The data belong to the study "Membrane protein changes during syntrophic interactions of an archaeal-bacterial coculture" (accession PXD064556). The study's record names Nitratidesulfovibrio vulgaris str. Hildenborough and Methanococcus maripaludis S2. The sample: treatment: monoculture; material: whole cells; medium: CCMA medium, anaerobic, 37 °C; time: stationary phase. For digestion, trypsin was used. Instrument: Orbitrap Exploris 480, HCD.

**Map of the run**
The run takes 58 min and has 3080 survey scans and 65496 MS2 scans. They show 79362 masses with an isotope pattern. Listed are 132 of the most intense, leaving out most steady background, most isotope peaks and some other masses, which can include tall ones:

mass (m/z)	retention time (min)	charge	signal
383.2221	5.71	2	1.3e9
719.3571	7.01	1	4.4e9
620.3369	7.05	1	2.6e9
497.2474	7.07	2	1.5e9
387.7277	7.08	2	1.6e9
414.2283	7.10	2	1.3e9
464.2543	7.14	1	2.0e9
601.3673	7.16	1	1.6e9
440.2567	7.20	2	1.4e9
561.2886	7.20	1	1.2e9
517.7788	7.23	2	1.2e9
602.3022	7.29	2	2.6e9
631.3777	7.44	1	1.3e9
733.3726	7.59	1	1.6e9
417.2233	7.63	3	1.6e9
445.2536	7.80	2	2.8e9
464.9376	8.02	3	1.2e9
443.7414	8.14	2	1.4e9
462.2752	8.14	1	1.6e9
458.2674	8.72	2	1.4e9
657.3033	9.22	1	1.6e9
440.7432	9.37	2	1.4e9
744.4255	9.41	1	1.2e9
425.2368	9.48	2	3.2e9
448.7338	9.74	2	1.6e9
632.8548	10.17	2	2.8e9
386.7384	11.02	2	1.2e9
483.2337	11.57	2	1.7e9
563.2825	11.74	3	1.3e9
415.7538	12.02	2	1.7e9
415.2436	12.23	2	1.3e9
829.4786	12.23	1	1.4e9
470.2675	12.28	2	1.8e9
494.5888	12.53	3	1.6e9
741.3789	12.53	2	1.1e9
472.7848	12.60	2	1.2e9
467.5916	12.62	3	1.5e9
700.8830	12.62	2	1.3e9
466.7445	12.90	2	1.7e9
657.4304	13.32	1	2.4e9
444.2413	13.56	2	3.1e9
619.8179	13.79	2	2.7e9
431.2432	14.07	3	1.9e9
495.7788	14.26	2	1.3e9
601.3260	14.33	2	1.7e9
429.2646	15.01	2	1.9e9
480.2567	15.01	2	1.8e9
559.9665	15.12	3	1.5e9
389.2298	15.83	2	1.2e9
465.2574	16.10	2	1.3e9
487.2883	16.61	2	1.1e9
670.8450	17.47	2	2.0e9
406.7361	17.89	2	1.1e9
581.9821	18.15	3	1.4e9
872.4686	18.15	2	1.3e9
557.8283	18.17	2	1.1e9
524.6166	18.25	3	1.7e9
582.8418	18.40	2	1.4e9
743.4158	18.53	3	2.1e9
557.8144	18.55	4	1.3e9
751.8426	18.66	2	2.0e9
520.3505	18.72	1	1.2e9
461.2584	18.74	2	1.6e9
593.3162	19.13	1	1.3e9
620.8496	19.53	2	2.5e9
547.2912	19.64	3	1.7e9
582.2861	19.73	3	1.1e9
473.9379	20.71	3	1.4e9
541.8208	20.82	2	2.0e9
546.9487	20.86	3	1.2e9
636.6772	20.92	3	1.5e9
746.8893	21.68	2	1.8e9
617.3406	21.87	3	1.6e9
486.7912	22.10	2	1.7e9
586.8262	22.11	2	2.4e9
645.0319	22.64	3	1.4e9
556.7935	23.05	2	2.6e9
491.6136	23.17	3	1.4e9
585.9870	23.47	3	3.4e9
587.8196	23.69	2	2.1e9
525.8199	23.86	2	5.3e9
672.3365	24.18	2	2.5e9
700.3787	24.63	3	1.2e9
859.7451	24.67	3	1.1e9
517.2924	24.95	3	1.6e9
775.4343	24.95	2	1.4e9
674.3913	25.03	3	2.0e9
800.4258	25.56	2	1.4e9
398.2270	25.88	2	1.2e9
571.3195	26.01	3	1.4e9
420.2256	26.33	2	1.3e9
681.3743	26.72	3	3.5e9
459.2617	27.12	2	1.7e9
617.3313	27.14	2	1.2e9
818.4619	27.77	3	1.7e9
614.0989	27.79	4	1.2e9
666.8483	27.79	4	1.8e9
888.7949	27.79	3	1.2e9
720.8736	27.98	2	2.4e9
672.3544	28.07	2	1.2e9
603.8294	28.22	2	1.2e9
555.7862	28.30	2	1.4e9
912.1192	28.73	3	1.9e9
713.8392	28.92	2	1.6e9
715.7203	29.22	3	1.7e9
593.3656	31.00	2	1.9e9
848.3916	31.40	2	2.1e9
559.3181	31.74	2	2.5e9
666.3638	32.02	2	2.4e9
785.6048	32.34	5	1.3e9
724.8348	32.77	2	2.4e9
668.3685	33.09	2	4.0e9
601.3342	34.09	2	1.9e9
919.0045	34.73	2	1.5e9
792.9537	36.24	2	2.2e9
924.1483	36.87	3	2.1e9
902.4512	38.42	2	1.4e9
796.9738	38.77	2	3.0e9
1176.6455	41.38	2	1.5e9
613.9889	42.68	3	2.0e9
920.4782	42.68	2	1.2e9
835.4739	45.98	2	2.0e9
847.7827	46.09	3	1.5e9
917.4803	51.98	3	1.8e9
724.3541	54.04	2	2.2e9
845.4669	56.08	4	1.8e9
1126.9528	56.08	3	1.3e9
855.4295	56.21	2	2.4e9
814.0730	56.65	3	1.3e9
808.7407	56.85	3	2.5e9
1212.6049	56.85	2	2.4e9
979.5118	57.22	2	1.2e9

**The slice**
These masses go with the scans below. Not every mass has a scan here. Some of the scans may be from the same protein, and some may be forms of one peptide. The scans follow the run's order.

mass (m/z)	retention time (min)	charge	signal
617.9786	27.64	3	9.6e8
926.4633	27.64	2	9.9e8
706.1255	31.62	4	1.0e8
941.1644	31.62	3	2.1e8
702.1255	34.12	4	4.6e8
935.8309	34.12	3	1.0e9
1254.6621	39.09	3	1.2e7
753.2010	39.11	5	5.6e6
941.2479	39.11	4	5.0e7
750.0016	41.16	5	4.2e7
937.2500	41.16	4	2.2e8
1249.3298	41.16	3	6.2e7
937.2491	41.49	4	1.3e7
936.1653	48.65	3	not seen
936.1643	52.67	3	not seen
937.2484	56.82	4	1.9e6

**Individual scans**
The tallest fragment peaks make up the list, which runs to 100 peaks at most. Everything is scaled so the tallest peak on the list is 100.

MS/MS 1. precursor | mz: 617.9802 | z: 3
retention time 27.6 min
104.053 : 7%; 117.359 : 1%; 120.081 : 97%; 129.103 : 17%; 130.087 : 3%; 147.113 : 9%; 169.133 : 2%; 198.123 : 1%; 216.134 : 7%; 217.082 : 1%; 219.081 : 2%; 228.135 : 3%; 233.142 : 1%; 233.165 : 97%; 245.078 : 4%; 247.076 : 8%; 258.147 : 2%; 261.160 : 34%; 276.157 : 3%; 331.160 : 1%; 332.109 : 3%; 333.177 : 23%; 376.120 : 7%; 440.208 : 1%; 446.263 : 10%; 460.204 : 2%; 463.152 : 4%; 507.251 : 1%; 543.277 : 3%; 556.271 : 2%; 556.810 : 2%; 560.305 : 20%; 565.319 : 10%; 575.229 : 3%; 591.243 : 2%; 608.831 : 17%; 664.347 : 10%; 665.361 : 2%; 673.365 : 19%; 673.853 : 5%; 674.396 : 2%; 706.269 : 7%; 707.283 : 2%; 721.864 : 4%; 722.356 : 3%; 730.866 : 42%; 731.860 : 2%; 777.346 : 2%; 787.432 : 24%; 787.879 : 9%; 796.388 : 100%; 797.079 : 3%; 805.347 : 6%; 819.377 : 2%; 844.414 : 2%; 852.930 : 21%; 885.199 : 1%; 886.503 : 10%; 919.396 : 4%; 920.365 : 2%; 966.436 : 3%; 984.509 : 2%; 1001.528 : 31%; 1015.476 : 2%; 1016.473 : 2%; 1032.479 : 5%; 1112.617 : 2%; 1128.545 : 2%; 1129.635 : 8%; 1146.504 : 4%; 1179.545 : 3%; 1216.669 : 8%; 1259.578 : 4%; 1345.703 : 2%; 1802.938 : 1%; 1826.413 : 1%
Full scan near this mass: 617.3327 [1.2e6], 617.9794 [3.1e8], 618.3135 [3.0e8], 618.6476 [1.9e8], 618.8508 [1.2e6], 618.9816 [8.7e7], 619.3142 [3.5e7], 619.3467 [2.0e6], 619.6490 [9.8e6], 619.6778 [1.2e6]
Candidate sequences: {"FLMDESKDVNINIGEK": "99%"}
Marked peaks:
y14(2+)	796.388
F immonium	120.081
a2	233.165
y13(2+)	730.866
b2	261.160
y9	1001.528
y7	787.432
y3	333.177
y15(2+)	852.930
y5	560.305
y11(2+)	608.831
y1-H2O	129.103
y8	886.503
y12-H2O(2+)	664.347
y4	446.263
y10(2+)	565.319
y14-NH3(2+)	787.879
y1	147.113
int. MD	247.076
y10	1129.635
int. MDE	376.120
int. SK	216.134
M immonium	104.053
int. MDES	463.152
int. DE	245.078
y13-H2O(2+)	721.864
y13-NH3(2+)	722.356
int. NI	228.135
y2	276.157
b10	1179.545
y5-NH3	543.277
y1-NH3	130.087
b8	966.436
int. DES	332.109
int. DESK	460.204
y2-H2O	258.147
y12	1345.703
b15-H2O(2+)	844.414
y9-NH3	984.509
int. MD-CO	219.081
int. SK-H2O	198.123
int. ES	217.082
int. SKD	331.160

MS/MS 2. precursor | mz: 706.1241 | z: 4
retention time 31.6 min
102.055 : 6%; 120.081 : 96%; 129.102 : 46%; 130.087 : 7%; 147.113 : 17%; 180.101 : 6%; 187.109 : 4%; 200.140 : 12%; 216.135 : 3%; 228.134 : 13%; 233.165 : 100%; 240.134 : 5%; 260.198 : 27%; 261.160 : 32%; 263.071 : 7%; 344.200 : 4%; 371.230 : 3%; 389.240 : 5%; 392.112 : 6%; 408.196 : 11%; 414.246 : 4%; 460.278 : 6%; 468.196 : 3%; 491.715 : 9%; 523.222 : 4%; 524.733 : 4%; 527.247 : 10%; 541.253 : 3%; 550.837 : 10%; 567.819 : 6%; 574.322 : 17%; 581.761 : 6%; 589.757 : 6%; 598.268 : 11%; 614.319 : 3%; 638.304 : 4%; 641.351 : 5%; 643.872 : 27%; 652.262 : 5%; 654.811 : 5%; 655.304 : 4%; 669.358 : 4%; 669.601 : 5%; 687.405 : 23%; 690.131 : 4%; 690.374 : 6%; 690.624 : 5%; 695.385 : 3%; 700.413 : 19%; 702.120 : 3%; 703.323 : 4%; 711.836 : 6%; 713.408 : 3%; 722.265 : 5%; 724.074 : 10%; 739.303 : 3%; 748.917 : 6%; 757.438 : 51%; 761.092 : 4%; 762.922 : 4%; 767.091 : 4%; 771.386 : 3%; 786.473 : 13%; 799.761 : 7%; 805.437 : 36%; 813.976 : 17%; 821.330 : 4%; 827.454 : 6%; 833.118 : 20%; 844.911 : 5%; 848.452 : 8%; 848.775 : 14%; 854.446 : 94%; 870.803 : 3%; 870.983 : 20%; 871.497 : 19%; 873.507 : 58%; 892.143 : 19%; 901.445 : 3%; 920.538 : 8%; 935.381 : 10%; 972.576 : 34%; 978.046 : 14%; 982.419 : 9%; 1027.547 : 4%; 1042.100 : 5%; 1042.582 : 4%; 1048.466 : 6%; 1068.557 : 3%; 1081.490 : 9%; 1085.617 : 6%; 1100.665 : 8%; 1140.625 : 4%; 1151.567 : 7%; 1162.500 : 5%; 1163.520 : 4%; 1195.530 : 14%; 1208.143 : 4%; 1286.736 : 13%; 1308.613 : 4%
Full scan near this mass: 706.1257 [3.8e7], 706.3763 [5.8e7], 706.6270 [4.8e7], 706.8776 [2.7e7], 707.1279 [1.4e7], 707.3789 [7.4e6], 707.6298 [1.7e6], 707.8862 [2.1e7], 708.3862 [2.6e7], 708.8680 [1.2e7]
Candidate sequences: {"FLM[Oxidation]DESKDVNINIGEKVSVLNAEIK": "99%"}
Marked peaks:
a2	233.165
F immonium	120.081
y23(3+)	854.446
y8	873.507
y14(2+)	757.438
y1-H2O	129.102
y22(3+)	805.437
y9	972.576
b2	261.160
y2	260.198
y12(2+)	643.872
y6	687.405
y24(3+)	892.143
y13(2+)	700.413
y1	147.113
y15(2+)	813.976
y5	574.322
b10	1195.530
y18(2+)	978.046
y12	1286.736
y7	786.473
int. NI	228.134
int. NI-CO	200.140
b3	408.196
b10(2+)	598.268
y10(2+)	550.837
y20(3+)	724.074
b8	982.419
b8(2+)	491.715
b9	1081.490
y10	1100.665
y17(2+)	920.538
int. M[Oxidation]D	263.071
y1-NH3	130.087
int. M[Oxidation]DE	392.112
y4	460.278
b10-NH3(2+)	589.757
y20(2+)	1085.617
y14-NH3(2+)	748.917
E immonium	102.055
b12(2+)	711.836
b11(2+)	654.811
y3	389.240
y19(2+)	1042.100
b5	652.262
y21(3+)	767.091
b4	523.222
b11	1308.613
b12-NH3(2+)	703.323
b3-CH4SO	344.200
int. VS	187.109
y24(4+)	669.358
b9(2+)	541.253
int. SK	216.135
b6	739.303
y3-H2O	371.230

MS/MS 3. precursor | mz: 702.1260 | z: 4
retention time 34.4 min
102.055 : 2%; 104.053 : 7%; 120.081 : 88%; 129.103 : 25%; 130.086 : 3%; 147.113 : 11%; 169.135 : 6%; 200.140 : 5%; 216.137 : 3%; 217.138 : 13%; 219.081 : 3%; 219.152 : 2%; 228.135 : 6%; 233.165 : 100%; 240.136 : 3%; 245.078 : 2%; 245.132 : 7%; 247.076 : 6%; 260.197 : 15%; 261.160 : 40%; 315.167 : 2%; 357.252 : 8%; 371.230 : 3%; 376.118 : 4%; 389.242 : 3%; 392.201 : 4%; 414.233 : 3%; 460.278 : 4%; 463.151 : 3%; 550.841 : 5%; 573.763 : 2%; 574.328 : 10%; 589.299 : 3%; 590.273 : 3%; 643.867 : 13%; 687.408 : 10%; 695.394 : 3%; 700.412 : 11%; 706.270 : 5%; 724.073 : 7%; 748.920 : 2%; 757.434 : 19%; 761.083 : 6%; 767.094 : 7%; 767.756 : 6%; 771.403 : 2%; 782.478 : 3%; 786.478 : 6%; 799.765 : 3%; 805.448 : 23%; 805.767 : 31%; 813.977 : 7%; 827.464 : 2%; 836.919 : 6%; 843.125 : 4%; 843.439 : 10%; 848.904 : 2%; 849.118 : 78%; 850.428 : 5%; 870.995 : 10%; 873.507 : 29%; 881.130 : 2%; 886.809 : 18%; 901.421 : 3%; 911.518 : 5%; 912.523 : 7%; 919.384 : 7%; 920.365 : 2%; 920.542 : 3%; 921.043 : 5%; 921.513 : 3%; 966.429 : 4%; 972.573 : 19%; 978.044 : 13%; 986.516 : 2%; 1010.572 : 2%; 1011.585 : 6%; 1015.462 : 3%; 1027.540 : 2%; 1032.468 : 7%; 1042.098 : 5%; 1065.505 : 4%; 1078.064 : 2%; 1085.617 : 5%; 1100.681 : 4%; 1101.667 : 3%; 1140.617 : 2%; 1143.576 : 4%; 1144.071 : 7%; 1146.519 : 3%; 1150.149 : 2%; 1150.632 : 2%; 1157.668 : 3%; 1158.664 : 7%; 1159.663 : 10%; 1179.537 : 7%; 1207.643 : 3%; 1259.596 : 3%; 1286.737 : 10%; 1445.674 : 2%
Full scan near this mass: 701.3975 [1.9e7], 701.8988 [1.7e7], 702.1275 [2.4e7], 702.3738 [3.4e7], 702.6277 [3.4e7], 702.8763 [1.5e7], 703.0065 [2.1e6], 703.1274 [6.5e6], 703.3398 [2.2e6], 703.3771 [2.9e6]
Against scan 2, the neutral mass is about 15.99 Da lighter. Shared peaks include that scan's y14(2+), y15(2+), y17(2+), y18(2+), y19(2+), y20(2+), y20(3+) and y21(3+). Shifted by that mass, divided by the ion's charge: scan 2's b3 to 392.201, b8 to 966.429, b9 to 1065.505, b10 to 1179.537, b10(2+) to 590.273.
Candidate sequences: {"FLMDESKDVNINIGEKVSVLNAEIK": "99%"}
Marked peaks:
a2	233.165
F immonium	120.081
y23(3+)	849.118
b2	261.160
y8	873.507
y1-H2O	129.103
y14(2+)	757.434
y9	972.573
y24(3+)	886.809
y2	260.197
y12(2+)	643.867
int. LM-CO	217.138
y18(2+)	978.044
y1	147.113
y13(2+)	700.412
y6	687.408
y5	574.328
y12	1286.737
y16(2+)	870.995
b10	1179.537
y20(3+)	724.073
y15(2+)	813.977
M immonium	104.053
y21(3+)	767.094
int. LM	245.132
int. MD	247.076
y7	786.478
int. NI	228.135
int. NI-CO	200.140
y10(2+)	550.841
y17(2+) M+1	921.043
y20(2+)	1085.617
y17-H2O(2+)	911.518
y19(2+)	1042.098
y10	1100.681
y4	460.278
b3	392.201
b9	1065.505
b8	966.429
int. MDE	376.118
y1-NH3	130.086
y3	389.242
int. SK	216.137
y22(2+)	1207.643
y17(2+)	920.542
int. MD-CO	219.081
int. GEKV	414.233
y3-H2O	371.230
int. MDES	463.151
b10(2+)	590.273
y14-NH3(2+)	748.920
y21(2+)	1150.149
E immonium	102.055
int. DE	245.078
int. GEK	315.167

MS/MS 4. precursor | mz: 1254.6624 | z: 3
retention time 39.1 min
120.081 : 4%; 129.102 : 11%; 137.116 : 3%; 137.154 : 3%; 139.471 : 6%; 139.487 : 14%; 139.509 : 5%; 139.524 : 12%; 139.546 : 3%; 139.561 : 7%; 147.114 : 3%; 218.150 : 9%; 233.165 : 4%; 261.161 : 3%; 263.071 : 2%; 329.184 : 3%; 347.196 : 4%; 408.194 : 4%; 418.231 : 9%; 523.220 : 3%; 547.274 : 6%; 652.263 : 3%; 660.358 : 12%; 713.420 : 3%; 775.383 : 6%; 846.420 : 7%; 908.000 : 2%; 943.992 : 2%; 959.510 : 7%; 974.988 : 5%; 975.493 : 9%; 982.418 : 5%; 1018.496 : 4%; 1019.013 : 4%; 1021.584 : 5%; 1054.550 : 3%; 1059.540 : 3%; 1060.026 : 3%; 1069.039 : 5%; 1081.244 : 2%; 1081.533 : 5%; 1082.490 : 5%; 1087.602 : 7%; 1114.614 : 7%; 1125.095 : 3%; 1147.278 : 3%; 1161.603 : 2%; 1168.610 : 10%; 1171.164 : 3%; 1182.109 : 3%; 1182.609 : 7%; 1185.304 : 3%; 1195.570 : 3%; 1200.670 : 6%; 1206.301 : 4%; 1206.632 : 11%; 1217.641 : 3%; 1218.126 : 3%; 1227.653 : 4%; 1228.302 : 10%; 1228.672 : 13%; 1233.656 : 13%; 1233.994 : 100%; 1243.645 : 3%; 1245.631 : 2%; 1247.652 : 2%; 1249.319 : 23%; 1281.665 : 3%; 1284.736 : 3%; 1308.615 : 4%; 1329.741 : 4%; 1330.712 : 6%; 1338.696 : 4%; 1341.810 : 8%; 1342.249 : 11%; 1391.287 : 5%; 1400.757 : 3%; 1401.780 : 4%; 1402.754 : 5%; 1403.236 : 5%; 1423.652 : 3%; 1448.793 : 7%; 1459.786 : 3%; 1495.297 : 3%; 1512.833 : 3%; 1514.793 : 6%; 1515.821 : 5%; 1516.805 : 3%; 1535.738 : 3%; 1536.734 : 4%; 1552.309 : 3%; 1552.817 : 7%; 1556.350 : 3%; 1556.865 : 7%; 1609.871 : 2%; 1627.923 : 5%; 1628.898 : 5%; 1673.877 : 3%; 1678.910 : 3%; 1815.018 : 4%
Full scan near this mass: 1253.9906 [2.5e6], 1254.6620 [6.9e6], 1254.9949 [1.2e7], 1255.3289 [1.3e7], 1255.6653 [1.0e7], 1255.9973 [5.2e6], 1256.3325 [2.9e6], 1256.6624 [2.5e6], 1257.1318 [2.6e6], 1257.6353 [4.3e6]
Relative to scan 2, the neutral mass is about 940.50 Da heavier. Recurring here: scan 2's b2, b3, b4, b5, b8, b11 and y1. Shifted by that mass: scan 2's y2 to 1200.670 (y11 here), y3 to 1329.741 (y12 here), y4 to 1400.757 (y13 here), y5 to 1514.793 (y14 here).
Candidate sequences: {"FLM[Oxidation]DESKDVNINIGEKVSVLNAEIKLADIEAEAK": "99%"}
Marked peaks:
y6	660.358
y1-H2O	129.102
b17(2+) M+1	975.493
y4	418.231
y2	218.150
y9	959.510
y8	846.420
y10	1087.602
y14	1514.793
y11	1200.670
y5	547.274
y7	775.383
b17(2+)	974.988
b8	982.418
a2	233.165
b13 M+1	1536.734
b11	1308.615
y12	1329.741
F immonium	120.081
y23(2+)	1227.653
y3	347.196
b18(2+)	1018.496
b3	408.194
b4	523.220
b13	1535.738
y13	1400.757
b2	261.161
b5	652.263
b19-NH3(2+)	1059.540
y1	147.114
y3-H2O	329.184
b23(2+)	1281.665
y15-H2O	1609.871

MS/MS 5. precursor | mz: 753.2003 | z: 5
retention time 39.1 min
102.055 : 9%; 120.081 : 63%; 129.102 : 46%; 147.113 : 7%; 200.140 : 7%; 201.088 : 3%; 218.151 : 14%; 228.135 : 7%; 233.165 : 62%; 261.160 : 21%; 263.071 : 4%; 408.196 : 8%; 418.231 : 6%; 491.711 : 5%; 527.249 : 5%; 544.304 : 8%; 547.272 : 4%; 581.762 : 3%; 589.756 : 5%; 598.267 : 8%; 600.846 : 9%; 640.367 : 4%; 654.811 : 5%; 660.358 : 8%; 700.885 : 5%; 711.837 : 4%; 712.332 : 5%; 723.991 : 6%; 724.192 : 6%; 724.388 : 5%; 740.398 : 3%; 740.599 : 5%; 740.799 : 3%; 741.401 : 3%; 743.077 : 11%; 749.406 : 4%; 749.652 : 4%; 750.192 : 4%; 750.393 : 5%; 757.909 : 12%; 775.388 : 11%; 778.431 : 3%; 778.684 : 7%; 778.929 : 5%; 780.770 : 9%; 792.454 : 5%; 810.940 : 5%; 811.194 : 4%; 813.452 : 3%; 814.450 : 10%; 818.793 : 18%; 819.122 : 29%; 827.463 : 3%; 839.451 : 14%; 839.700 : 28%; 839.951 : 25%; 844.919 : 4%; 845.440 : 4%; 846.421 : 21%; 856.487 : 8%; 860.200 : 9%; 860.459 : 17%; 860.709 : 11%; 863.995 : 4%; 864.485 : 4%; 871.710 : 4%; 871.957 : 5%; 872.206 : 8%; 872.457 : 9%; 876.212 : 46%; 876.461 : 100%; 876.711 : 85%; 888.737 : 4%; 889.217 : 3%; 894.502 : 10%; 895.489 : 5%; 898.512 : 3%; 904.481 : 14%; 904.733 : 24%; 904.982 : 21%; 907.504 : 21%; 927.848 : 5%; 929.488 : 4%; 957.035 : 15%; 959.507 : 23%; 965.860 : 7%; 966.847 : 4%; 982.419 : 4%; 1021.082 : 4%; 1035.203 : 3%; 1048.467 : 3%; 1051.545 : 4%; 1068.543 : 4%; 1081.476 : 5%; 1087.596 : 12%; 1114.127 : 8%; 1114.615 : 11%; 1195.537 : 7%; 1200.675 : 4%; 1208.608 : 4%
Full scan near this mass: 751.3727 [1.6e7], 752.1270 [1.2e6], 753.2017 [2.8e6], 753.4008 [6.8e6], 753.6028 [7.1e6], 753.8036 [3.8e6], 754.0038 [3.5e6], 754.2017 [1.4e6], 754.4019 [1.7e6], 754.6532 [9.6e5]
The same neutral mass as scan 4, at another charge and at about the same time. Shared peaks include scan 4's y4, y5, y6, y7, y8, y9, y10 and y11.
Candidate sequences: {"FLM[Oxidation]DESKDVNINIGEKVSVLNAEIKLADIEAEAK": "99%"}
Marked peaks:
F immonium	120.081
a2	233.165
y1-H2O	129.102
y23(3+) M+1	819.122
y9	959.507
y17(2+)	907.504
y8	846.421
b2	261.160
y23(3+)	818.793
y18(2+)	957.035
y2	218.151
y10	1087.596
y14(2+)	757.909
y21(3+)	743.077
y7	775.388
y15(2+)	814.450
y25(3+)	894.502
y11(2+)	600.846
E immonium	102.055
y22(3+)	780.770
y6	660.358
b10(2+)	598.267
y10(2+)	544.304
y24(3+)	856.487
b3	408.196
y21(2+)	1114.127
y27(3+)	965.860
y2-H2O	200.140
b10	1195.537
y1	147.113
int. NI	228.135
y4	418.231
b8(2+)	491.711
prec-CH4SO(5+) M+1	740.599
y13(2+)	700.885
b10-NH3(2+)	589.756
b12(2+) M+1	712.332
b11(2+)	654.811
b9	1081.476
y16(2+)	863.995
b12(2+)	711.837
b22-NH3(2+)	1208.608
y5	547.272
y19(2+)	1021.082
b8	982.419
int. M[Oxidation]D	263.071
y11	1200.675
prec-CH4SO(5+) M+2	740.799
prec-CH4SO(5+)	740.398
int. AE	201.088

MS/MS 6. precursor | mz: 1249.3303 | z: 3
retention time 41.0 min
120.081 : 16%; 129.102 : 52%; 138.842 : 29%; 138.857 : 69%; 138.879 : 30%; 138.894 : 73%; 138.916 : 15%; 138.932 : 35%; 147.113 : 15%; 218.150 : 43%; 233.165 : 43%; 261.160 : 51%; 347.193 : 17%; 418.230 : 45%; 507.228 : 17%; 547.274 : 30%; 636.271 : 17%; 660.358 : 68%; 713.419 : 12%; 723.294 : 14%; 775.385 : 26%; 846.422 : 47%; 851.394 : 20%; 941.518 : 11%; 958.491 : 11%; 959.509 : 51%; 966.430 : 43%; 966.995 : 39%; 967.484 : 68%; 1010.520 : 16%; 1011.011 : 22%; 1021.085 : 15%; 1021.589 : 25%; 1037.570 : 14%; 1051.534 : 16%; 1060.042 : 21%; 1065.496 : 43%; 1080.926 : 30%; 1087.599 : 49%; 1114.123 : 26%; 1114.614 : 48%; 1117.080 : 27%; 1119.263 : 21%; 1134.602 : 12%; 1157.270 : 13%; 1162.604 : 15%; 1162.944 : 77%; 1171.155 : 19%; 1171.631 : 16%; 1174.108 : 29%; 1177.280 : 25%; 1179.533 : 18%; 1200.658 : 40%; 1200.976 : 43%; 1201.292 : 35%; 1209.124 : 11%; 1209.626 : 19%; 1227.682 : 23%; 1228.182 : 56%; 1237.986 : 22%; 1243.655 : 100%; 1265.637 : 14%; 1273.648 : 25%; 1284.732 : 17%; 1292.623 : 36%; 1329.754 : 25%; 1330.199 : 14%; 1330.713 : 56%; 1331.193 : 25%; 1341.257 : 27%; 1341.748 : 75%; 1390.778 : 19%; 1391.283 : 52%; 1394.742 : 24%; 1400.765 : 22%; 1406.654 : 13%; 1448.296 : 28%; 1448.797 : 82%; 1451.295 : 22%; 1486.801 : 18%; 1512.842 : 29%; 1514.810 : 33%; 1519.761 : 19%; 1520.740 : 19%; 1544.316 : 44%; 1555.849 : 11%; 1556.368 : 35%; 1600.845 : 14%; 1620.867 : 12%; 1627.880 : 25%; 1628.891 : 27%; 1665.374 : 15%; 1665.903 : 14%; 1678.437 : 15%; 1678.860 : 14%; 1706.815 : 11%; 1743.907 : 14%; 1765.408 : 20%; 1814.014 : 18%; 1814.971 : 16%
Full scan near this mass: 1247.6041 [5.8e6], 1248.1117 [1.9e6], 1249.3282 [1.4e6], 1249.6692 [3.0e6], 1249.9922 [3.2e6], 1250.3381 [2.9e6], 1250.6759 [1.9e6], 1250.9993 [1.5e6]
Against scan 5, the neutral mass is about 16.00 Da lighter. Shared peaks include scan 5's y5, y6, y7, y8, y9, y10, y19(2+) and y21(2+). Moved by the same mass: that scan's b8 to 966.430, b9 to 1065.496, b10 to 1179.533.
Candidate sequences: {"FLMDESKDVNINIGEKVSVLNAEIKLADIEAEAK": "99%"}
Marked peaks:
prec-NH3(3+)	1243.655
y27(2+) M+1	1448.797
y25(2+) M+1	1341.748
y6	660.358
y23(2+) M+1	1228.182
y1-H2O	129.102
y26(2+) M+1	1391.283
b2	261.160
y9	959.509
y10	1087.599
y8	846.422
y4	418.230
b9	1065.496
b8	966.430
y2	218.150
a2	233.165
b17(2+)	966.995
b11	1292.623
y14	1514.810
y5	547.274
y27(2+)	1448.296
y15 M+1	1628.891
y25(2+)	1341.257
y21(2+)	1114.123
y7	775.385
y15	1627.880
y19(2+) M+1	1021.589
b23(2+)	1273.648
y23(2+)	1227.682
y13	1400.765
b19(2+)	1060.042
b7	851.394
y26(2+)	1390.778
b22(2+) M+1	1209.626
b13	1519.761
y17	1814.014
b10	1179.533
b5	636.271
y3	347.193
b4	507.228
b19-NH3(2+)	1051.534
F immonium	120.081
b18(2+)	1010.520
y32(3+)	1162.604
y1	147.113
y19(2+)	1021.085
b24(2+)	1330.199
b12	1406.654
b22(2+)	1209.124
y29(2+)	1555.849

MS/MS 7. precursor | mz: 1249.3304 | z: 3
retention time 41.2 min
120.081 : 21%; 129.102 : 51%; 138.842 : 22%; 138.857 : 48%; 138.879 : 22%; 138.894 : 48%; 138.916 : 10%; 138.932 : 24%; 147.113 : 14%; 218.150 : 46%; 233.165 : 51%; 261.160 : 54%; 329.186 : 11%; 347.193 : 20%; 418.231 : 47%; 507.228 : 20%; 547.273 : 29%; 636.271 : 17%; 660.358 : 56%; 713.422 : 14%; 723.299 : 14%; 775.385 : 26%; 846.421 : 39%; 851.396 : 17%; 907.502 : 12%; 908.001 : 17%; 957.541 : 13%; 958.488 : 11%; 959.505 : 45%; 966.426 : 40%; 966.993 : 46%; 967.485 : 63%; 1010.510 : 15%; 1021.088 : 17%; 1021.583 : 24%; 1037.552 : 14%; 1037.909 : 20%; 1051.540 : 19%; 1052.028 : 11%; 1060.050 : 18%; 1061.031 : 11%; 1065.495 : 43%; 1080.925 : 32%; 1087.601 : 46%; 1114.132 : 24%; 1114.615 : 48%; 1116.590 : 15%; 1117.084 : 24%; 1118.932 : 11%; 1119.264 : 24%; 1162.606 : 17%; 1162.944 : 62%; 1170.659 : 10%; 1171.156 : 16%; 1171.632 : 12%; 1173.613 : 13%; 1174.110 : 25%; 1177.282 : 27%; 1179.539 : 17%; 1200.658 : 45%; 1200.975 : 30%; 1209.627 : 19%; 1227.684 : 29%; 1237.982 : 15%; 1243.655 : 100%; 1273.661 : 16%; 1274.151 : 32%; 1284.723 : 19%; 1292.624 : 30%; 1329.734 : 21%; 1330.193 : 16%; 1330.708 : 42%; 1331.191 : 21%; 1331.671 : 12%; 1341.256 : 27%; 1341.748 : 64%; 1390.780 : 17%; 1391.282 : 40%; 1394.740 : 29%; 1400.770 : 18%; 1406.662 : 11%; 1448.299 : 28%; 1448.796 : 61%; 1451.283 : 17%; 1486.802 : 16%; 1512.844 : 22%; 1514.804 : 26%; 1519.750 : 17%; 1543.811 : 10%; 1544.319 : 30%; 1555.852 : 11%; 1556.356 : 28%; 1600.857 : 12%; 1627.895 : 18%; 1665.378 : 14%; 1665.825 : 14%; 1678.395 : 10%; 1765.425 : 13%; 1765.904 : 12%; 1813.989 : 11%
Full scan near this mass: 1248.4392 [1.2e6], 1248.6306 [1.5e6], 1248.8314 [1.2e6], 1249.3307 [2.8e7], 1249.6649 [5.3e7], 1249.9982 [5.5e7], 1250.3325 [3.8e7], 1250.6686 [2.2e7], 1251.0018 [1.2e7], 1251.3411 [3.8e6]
The same precursor as scan 6 and at about the same time. Shared peaks include that scan's y17, y19(2+), y23(2+), y25(2+), y26(2+), y27(2+), y29(2+) and y32(3+).
Candidate sequences: {"FLMDESKDVNINIGEKVSVLNAEIKLADIEAEAK": "99%"}
Marked peaks:
prec-NH3(3+)	1243.655
y25(2+) M+1	1341.748
y32(3+) M+1	1162.944
y27(2+) M+1	1448.796
y6	660.358
b2	261.160
a2	233.165
y1-H2O	129.102
y4	418.231
y2	218.150
b17(2+)	966.993
y10	1087.601
y9	959.505
b9	1065.495
y26(2+) M+1	1391.282
b8	966.426
y8	846.421
b28(2+) M+1	1544.319
b11	1292.624
y23(2+)	1227.684
y5	547.273
y27(2+)	1448.299
y29(2+) M+1	1556.356
y25(2+)	1341.256
y7	775.385
y14	1514.804
b21(2+) M+1	1174.110
y31(3+) M+1	1119.264
y19(2+) M+1	1021.583
b20(2+) M+1	1117.084
y12	1329.734
F immonium	120.081
y3	347.193
b4	507.228
b19-NH3(2+)	1051.540
b19(2+)	1060.050
y15	1627.895
y13	1400.770
b5	636.271
b7	851.396
y32(3+)	1162.606
b13	1519.750
y19(2+)	1021.088
y26(2+)	1390.780
y17(2+) M+1	908.001
b10	1179.539
y22(2+) M+1	1171.156
b23(2+)	1273.661
b24(2+)	1330.193
b20(2+)	1116.590
b18(2+)	1010.510
y1	147.113
b6	723.299
b21(2+)	1173.613
y17(2+)	907.502
b12	1406.662
y29(2+)	1555.852
y17	1813.989
b17-NH3(2+)	958.488
y3-H2O	329.186
y31(3+)	1118.932
b28(2+)	1543.811
y22(2+)	1170.659

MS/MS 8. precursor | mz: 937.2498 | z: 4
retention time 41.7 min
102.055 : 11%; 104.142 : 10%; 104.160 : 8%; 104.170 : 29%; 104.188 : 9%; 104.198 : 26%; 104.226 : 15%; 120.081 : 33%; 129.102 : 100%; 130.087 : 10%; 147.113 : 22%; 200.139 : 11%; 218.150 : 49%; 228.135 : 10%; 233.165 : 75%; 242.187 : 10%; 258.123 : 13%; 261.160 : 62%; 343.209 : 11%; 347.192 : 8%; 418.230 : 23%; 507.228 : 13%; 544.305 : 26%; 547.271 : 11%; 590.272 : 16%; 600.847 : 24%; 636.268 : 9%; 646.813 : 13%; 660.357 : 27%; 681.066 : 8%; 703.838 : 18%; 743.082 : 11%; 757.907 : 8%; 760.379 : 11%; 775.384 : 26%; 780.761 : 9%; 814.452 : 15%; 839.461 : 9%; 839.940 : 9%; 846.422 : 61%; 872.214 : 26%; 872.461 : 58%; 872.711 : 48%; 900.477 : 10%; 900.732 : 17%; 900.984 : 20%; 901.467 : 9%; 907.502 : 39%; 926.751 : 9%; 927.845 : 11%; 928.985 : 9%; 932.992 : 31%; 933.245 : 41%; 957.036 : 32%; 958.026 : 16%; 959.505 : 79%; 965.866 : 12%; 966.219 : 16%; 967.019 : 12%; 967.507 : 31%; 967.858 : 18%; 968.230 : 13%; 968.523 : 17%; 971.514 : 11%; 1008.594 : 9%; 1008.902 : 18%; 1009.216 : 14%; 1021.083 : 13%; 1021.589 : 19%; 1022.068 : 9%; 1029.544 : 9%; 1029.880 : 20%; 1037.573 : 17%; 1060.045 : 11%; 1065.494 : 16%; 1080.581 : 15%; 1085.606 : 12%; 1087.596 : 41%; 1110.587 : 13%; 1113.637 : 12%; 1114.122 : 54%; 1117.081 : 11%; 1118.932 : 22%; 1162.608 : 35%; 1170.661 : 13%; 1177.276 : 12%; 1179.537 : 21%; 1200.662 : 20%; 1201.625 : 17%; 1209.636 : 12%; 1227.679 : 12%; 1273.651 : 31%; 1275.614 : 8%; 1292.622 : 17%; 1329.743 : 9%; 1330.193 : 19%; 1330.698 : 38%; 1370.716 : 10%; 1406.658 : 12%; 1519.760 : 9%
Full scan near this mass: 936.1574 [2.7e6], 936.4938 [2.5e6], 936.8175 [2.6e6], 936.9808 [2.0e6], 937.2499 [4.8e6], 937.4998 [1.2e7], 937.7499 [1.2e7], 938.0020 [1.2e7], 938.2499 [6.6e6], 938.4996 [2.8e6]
The same neutral mass as scan 7, at another charge. Recurring here: that scan's y9, y10, y17(2+), y19(2+), y22(2+), y23(2+), y31(3+) and y32(3+).
Candidate sequences: {"FLMDESKDVNINIGEKVSVLNAEIKLADIEAEAK": "99%"}
Marked peaks:
y1-H2O	129.102
y9	959.505
a2	233.165
b2	261.160
y8	846.422
y32(4+) M+1	872.461
y21(2+)	1114.122
y2	218.150
y32(4+) M+2	872.711
y10	1087.596
prec-NH3(4+) M+1	933.245
y17(2+)	907.502
b24(2+) M+1	1330.698
y32(3+)	1162.608
F immonium	120.081
y18(2+)	957.036
b23(2+)	1273.651
prec-NH3(4+)	932.992
y6	660.357
y7	775.384
y10(2+)	544.305
y32(4+)	872.214
y11(2+)	600.847
y4	418.230
y31(3+)	1118.932
y1	147.113
b10	1179.537
b28(3+) M+1	1029.880
y33(4+) M+2	900.984
y19(2+) M+1	1021.589
b24(2+)	1330.193
b12(2+)	703.838
y33(4+) M+1	900.732
b11	1292.622
y29(3+)	1037.573
b10(2+)	590.272
b9	1065.494
y15(2+)	814.452
y30(3+)	1080.581
b11(2+)	646.813
y19(2+)	1021.083
y22(2+)	1170.661
b4	507.228
b12	1406.658
y27(3+)	965.866
y20(2+)	1085.606
y23(2+)	1227.679
b13(2+)	760.379
y5	547.271
b19(2+)	1060.045
E immonium	102.055
y21(3+)	743.082
y2-H2O	200.139
int. NI	228.135
int. IK	242.187
y33(4+)	900.477
y1-NH3	130.087
b5	636.268
b13	1519.760
b28(3+)	1029.544
y14(2+)	757.907
y3	347.192

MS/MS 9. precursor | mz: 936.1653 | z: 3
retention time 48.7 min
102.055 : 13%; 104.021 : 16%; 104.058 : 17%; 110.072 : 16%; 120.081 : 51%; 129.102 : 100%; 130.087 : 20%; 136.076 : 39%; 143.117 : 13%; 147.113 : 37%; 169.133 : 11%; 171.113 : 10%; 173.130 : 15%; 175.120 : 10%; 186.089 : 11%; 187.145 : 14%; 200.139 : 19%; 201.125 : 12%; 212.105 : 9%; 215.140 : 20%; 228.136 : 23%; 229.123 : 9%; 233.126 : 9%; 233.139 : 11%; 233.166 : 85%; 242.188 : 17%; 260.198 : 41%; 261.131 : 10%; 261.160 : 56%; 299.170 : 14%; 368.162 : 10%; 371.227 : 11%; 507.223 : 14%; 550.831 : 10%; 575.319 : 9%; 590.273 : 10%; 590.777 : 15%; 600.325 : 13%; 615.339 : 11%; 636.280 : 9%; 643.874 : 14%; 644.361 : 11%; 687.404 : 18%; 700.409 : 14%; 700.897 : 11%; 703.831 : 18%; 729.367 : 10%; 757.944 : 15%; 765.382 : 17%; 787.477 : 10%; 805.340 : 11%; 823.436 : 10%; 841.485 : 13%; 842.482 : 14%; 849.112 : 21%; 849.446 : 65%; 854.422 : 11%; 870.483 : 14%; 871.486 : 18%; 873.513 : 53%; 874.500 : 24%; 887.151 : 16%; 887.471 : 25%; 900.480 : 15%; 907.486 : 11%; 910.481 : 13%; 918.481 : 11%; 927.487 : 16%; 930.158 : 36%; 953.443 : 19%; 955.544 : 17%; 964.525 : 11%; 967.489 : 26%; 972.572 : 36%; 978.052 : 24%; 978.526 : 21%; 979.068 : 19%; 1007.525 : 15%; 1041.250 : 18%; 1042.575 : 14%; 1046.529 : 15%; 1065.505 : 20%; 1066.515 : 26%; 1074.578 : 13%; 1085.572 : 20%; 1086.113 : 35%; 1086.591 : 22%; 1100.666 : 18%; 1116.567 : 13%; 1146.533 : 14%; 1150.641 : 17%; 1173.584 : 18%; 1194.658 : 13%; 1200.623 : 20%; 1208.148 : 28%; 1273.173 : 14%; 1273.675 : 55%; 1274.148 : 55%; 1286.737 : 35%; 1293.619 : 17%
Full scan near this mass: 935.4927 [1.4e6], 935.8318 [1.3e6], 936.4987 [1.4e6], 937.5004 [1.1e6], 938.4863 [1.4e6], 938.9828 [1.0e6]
Against scan 3, the neutral mass is about 1.00 Da heavier. Shared peaks include that scan's y6, y8, y9, y10, y10(2+), y12, y12(2+) and y13(2+). Moved by the same mass, divided by the ion's charge: that scan's y16(2+) to 871.486, y18(2+) to 978.526, y19(2+) to 1042.575, y20(2+) to 1086.113, y21(2+) to 1150.641.
Candidate sequences: {"FLMDESKDVNIN[Deamidated]IGEKVSVLNAEIK": "60%", "FLMDESKDVN[Deamidated]INIGEKVSVLNAEIK": "30%"}
The site of the modification is ambiguous.
Marked peaks for the leading candidate:
y1-H2O	129.102
a2	233.166
y23(3+)	849.446
b2	261.160
y23(2+)	1273.675
b23(2+)	1274.148
y8	873.513
F immonium	120.081
y2	260.198
y1	147.113
y9	972.572
prec-H2O(3+)	930.158
y12	1286.737
y20(2+)	1086.113
y22(2+)	1208.148
b17(2+)	967.489
b9 M+1	1066.515
int. NI	228.136
y18(2+)	978.526
y1-NH3	130.087
b9	1065.505
b22-H2O(2+)	1200.623
int. NI-CO	200.139
y16(2+)	871.486
y6	687.404
y10	1100.666
y21(2+)	1150.641
y2-H2O	242.188
y9-NH3	955.544
b10(2+) M+1	590.777
y12(2+)	643.874
y19(2+)	1042.575
int. LNA	299.170
b4	507.223
y13(2+)	700.409
E immonium	102.055
int. IG-CO	143.117
int. NA	186.089
y3-H2O	371.227
b10(2+)	590.273
y10(2+)	550.831
int. IG	171.113
b5	636.280

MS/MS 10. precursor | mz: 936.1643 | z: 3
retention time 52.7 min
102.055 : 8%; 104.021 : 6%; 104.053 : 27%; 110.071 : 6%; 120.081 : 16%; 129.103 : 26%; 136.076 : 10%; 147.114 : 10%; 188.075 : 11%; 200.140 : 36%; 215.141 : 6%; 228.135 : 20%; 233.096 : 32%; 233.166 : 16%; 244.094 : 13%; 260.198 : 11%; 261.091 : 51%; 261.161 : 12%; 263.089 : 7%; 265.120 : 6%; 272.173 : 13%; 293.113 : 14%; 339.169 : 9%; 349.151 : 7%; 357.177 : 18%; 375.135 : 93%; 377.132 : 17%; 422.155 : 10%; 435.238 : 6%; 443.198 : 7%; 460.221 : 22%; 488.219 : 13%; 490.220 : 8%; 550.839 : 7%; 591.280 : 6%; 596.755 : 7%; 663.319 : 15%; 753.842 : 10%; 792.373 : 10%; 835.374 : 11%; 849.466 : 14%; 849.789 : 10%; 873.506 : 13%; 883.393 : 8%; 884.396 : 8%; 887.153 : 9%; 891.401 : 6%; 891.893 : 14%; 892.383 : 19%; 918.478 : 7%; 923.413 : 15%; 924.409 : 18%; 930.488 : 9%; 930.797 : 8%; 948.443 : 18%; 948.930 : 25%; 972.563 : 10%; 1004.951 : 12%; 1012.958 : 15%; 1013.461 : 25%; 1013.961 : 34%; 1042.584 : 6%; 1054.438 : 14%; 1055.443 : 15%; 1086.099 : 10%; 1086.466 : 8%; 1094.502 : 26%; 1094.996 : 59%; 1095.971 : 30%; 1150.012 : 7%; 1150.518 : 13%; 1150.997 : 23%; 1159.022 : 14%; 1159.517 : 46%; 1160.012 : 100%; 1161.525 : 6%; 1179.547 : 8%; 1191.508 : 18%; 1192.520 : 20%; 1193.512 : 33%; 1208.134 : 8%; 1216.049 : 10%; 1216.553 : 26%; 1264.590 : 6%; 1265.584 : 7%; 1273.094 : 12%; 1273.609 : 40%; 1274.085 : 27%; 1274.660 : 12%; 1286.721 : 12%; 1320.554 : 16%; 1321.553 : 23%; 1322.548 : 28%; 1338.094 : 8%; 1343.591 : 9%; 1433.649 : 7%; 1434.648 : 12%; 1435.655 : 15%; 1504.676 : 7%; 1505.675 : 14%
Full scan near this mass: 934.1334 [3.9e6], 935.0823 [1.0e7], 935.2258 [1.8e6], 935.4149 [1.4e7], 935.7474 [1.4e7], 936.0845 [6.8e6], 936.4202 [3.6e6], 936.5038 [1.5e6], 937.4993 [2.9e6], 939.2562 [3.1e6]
Compared with scan 3, the neutral mass is about 1.00 Da heavier. Recurring here: that scan's b2, b10, y1, y2, y8, y9, y10(2+) and y12. Shifted by that mass, divided by the ion's charge: that scan's y19(2+) to 1042.584, y20(2+) to 1086.099, y22(2+) to 1208.134.
Candidate sequences: {"FLMDESKDVNIN[Deamidated]IGEKVSVLNAEIK": "80%"}
Marked peaks:
M immonium	104.053
y1-H2O	129.103
a2	233.166
F immonium	120.081
y8	873.506
b2	261.161
y12	1286.721
y2	260.198
y9	972.563
y20(2+)	1086.099
y1	147.114
prec-NH3(3+)	930.488
E immonium	102.055
y22(2+)	1208.134
b10	1179.547
y10(2+)	550.839
y19(2+)	1042.584
b10-H2O	1161.525

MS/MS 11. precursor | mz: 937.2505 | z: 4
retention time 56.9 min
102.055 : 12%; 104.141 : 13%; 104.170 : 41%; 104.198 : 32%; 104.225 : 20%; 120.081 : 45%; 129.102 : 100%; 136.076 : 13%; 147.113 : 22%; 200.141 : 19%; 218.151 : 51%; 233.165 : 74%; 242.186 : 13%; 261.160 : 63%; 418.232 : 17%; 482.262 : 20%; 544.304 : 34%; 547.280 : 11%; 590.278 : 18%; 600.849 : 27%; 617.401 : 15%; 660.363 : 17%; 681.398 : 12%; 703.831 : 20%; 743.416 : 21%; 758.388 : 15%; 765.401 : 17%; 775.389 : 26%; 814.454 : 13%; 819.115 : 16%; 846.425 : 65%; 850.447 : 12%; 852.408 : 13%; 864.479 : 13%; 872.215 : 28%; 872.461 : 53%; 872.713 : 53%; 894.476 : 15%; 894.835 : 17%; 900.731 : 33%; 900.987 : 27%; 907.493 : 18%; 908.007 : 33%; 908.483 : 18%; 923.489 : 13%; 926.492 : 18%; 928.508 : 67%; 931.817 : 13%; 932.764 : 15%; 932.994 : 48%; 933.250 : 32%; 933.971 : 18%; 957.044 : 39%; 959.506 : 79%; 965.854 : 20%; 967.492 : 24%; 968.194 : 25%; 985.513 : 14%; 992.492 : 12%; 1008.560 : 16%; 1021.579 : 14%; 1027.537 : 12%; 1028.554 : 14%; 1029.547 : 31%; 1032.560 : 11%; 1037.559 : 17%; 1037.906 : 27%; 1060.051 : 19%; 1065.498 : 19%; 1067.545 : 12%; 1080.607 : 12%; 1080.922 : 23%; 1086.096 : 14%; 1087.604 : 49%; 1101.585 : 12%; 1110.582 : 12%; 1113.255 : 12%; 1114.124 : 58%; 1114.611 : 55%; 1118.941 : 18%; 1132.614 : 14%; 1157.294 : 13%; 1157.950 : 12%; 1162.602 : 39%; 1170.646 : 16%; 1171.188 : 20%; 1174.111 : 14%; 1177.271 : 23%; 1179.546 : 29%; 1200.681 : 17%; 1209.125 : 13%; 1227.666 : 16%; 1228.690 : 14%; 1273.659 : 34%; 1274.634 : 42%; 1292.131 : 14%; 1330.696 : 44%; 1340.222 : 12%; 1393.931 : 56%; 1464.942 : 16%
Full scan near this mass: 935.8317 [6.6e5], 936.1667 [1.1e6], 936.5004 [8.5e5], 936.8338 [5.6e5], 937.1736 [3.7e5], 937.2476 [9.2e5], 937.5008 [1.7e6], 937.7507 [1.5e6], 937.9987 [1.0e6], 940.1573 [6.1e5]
The same precursor as scan 8, but 15 min later. Recurring here: that scan's y21(2+), y22(2+), y23(2+), y27(3+), y29(3+), y31(3+), y32(3+) and y32(4+).
Candidate sequences: {"FLMDESKDVNINIGEKVSVLNAEIKLADIEAEAK": "99%"}
Marked peaks:
y1-H2O	129.102
y9	959.506
a2	233.165
y8	846.425
b2	261.160
y21(2+)	1114.124
y32(4+) M+2	872.713
y32(4+) M+1	872.461
y2	218.151
y10	1087.604
prec-NH3(4+)	932.994
F immonium	120.081
b11-H2O	1274.634
y32(3+)	1162.602
y18(2+)	957.044
b23(2+)	1273.659
y10(2+)	544.304
prec-NH3(4+) M+1	933.250
b28(3+)	1029.547
b10	1179.546
y32(4+)	872.215
y11(2+)	600.849
y7	775.389
y1	147.113
y27(3+)	965.854
b12(2+)	703.831
b19(2+)	1060.051
b9	1065.498
y2-H2O	200.141
y31(3+)	1118.941
y17(2+)	907.493
b10(2+)	590.278
y11	1200.681
y4	418.232
y29(3+)	1037.559
y6	660.363
y28(3+)	1008.560
y22(2+)	1170.646
y23(2+)	1227.666
y15(2+)	814.454
int. IK	242.186
b22(2+)	1209.125
E immonium	102.055
y5	547.280

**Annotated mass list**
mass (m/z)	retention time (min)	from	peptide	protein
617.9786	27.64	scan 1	FLMDESKDVNINIGEK	slp
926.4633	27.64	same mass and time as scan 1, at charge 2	FLMDESKDVNINIGEK	slp
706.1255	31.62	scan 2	FLM[Oxidation]DESKDVNINIGEKVSVLNAEIK	slp
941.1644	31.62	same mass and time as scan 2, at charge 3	FLM[Oxidation]DESKDVNINIGEKVSVLNAEIK	slp
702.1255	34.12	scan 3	FLMDESKDVNINIGEKVSVLNAEIK	slp
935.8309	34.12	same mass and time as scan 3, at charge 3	FLMDESKDVNINIGEKVSVLNAEIK	slp
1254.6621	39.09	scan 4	FLM[Oxidation]DESKDVNINIGEKVSVLNAEIKLADIEAEAK	slp
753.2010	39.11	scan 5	FLM[Oxidation]DESKDVNINIGEKVSVLNAEIKLADIEAEAK	slp
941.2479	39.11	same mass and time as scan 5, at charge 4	FLM[Oxidation]DESKDVNINIGEKVSVLNAEIKLADIEAEAK	slp
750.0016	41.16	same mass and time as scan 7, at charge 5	FLMDESKDVNINIGEKVSVLNAEIKLADIEAEAK	slp
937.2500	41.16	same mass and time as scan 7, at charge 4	FLMDESKDVNINIGEKVSVLNAEIKLADIEAEAK	slp
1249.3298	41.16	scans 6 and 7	FLMDESKDVNINIGEKVSVLNAEIKLADIEAEAK	slp
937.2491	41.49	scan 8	FLMDESKDVNINIGEKVSVLNAEIKLADIEAEAK	slp
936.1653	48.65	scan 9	FLMDESKDVNIN[Deamidated]IGEKVSVLNAEIK (site uncertain)	slp
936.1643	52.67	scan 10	FLMDESKDVNIN[Deamidated]IGEKVSVLNAEIK (uncertain)	slp, if the peptide is right
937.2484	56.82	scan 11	FLMDESKDVNINIGEKVSVLNAEIKLADIEAEAK	slp

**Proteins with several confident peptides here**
- Scans 1, 2, 3, 4, 5, 6, 7, 8, 9 and 11: 3 peptides of S-layer protein (slp, Q6M088). These scans cover residues 452-485 of its 575 residues. Scan 10 may belong here too.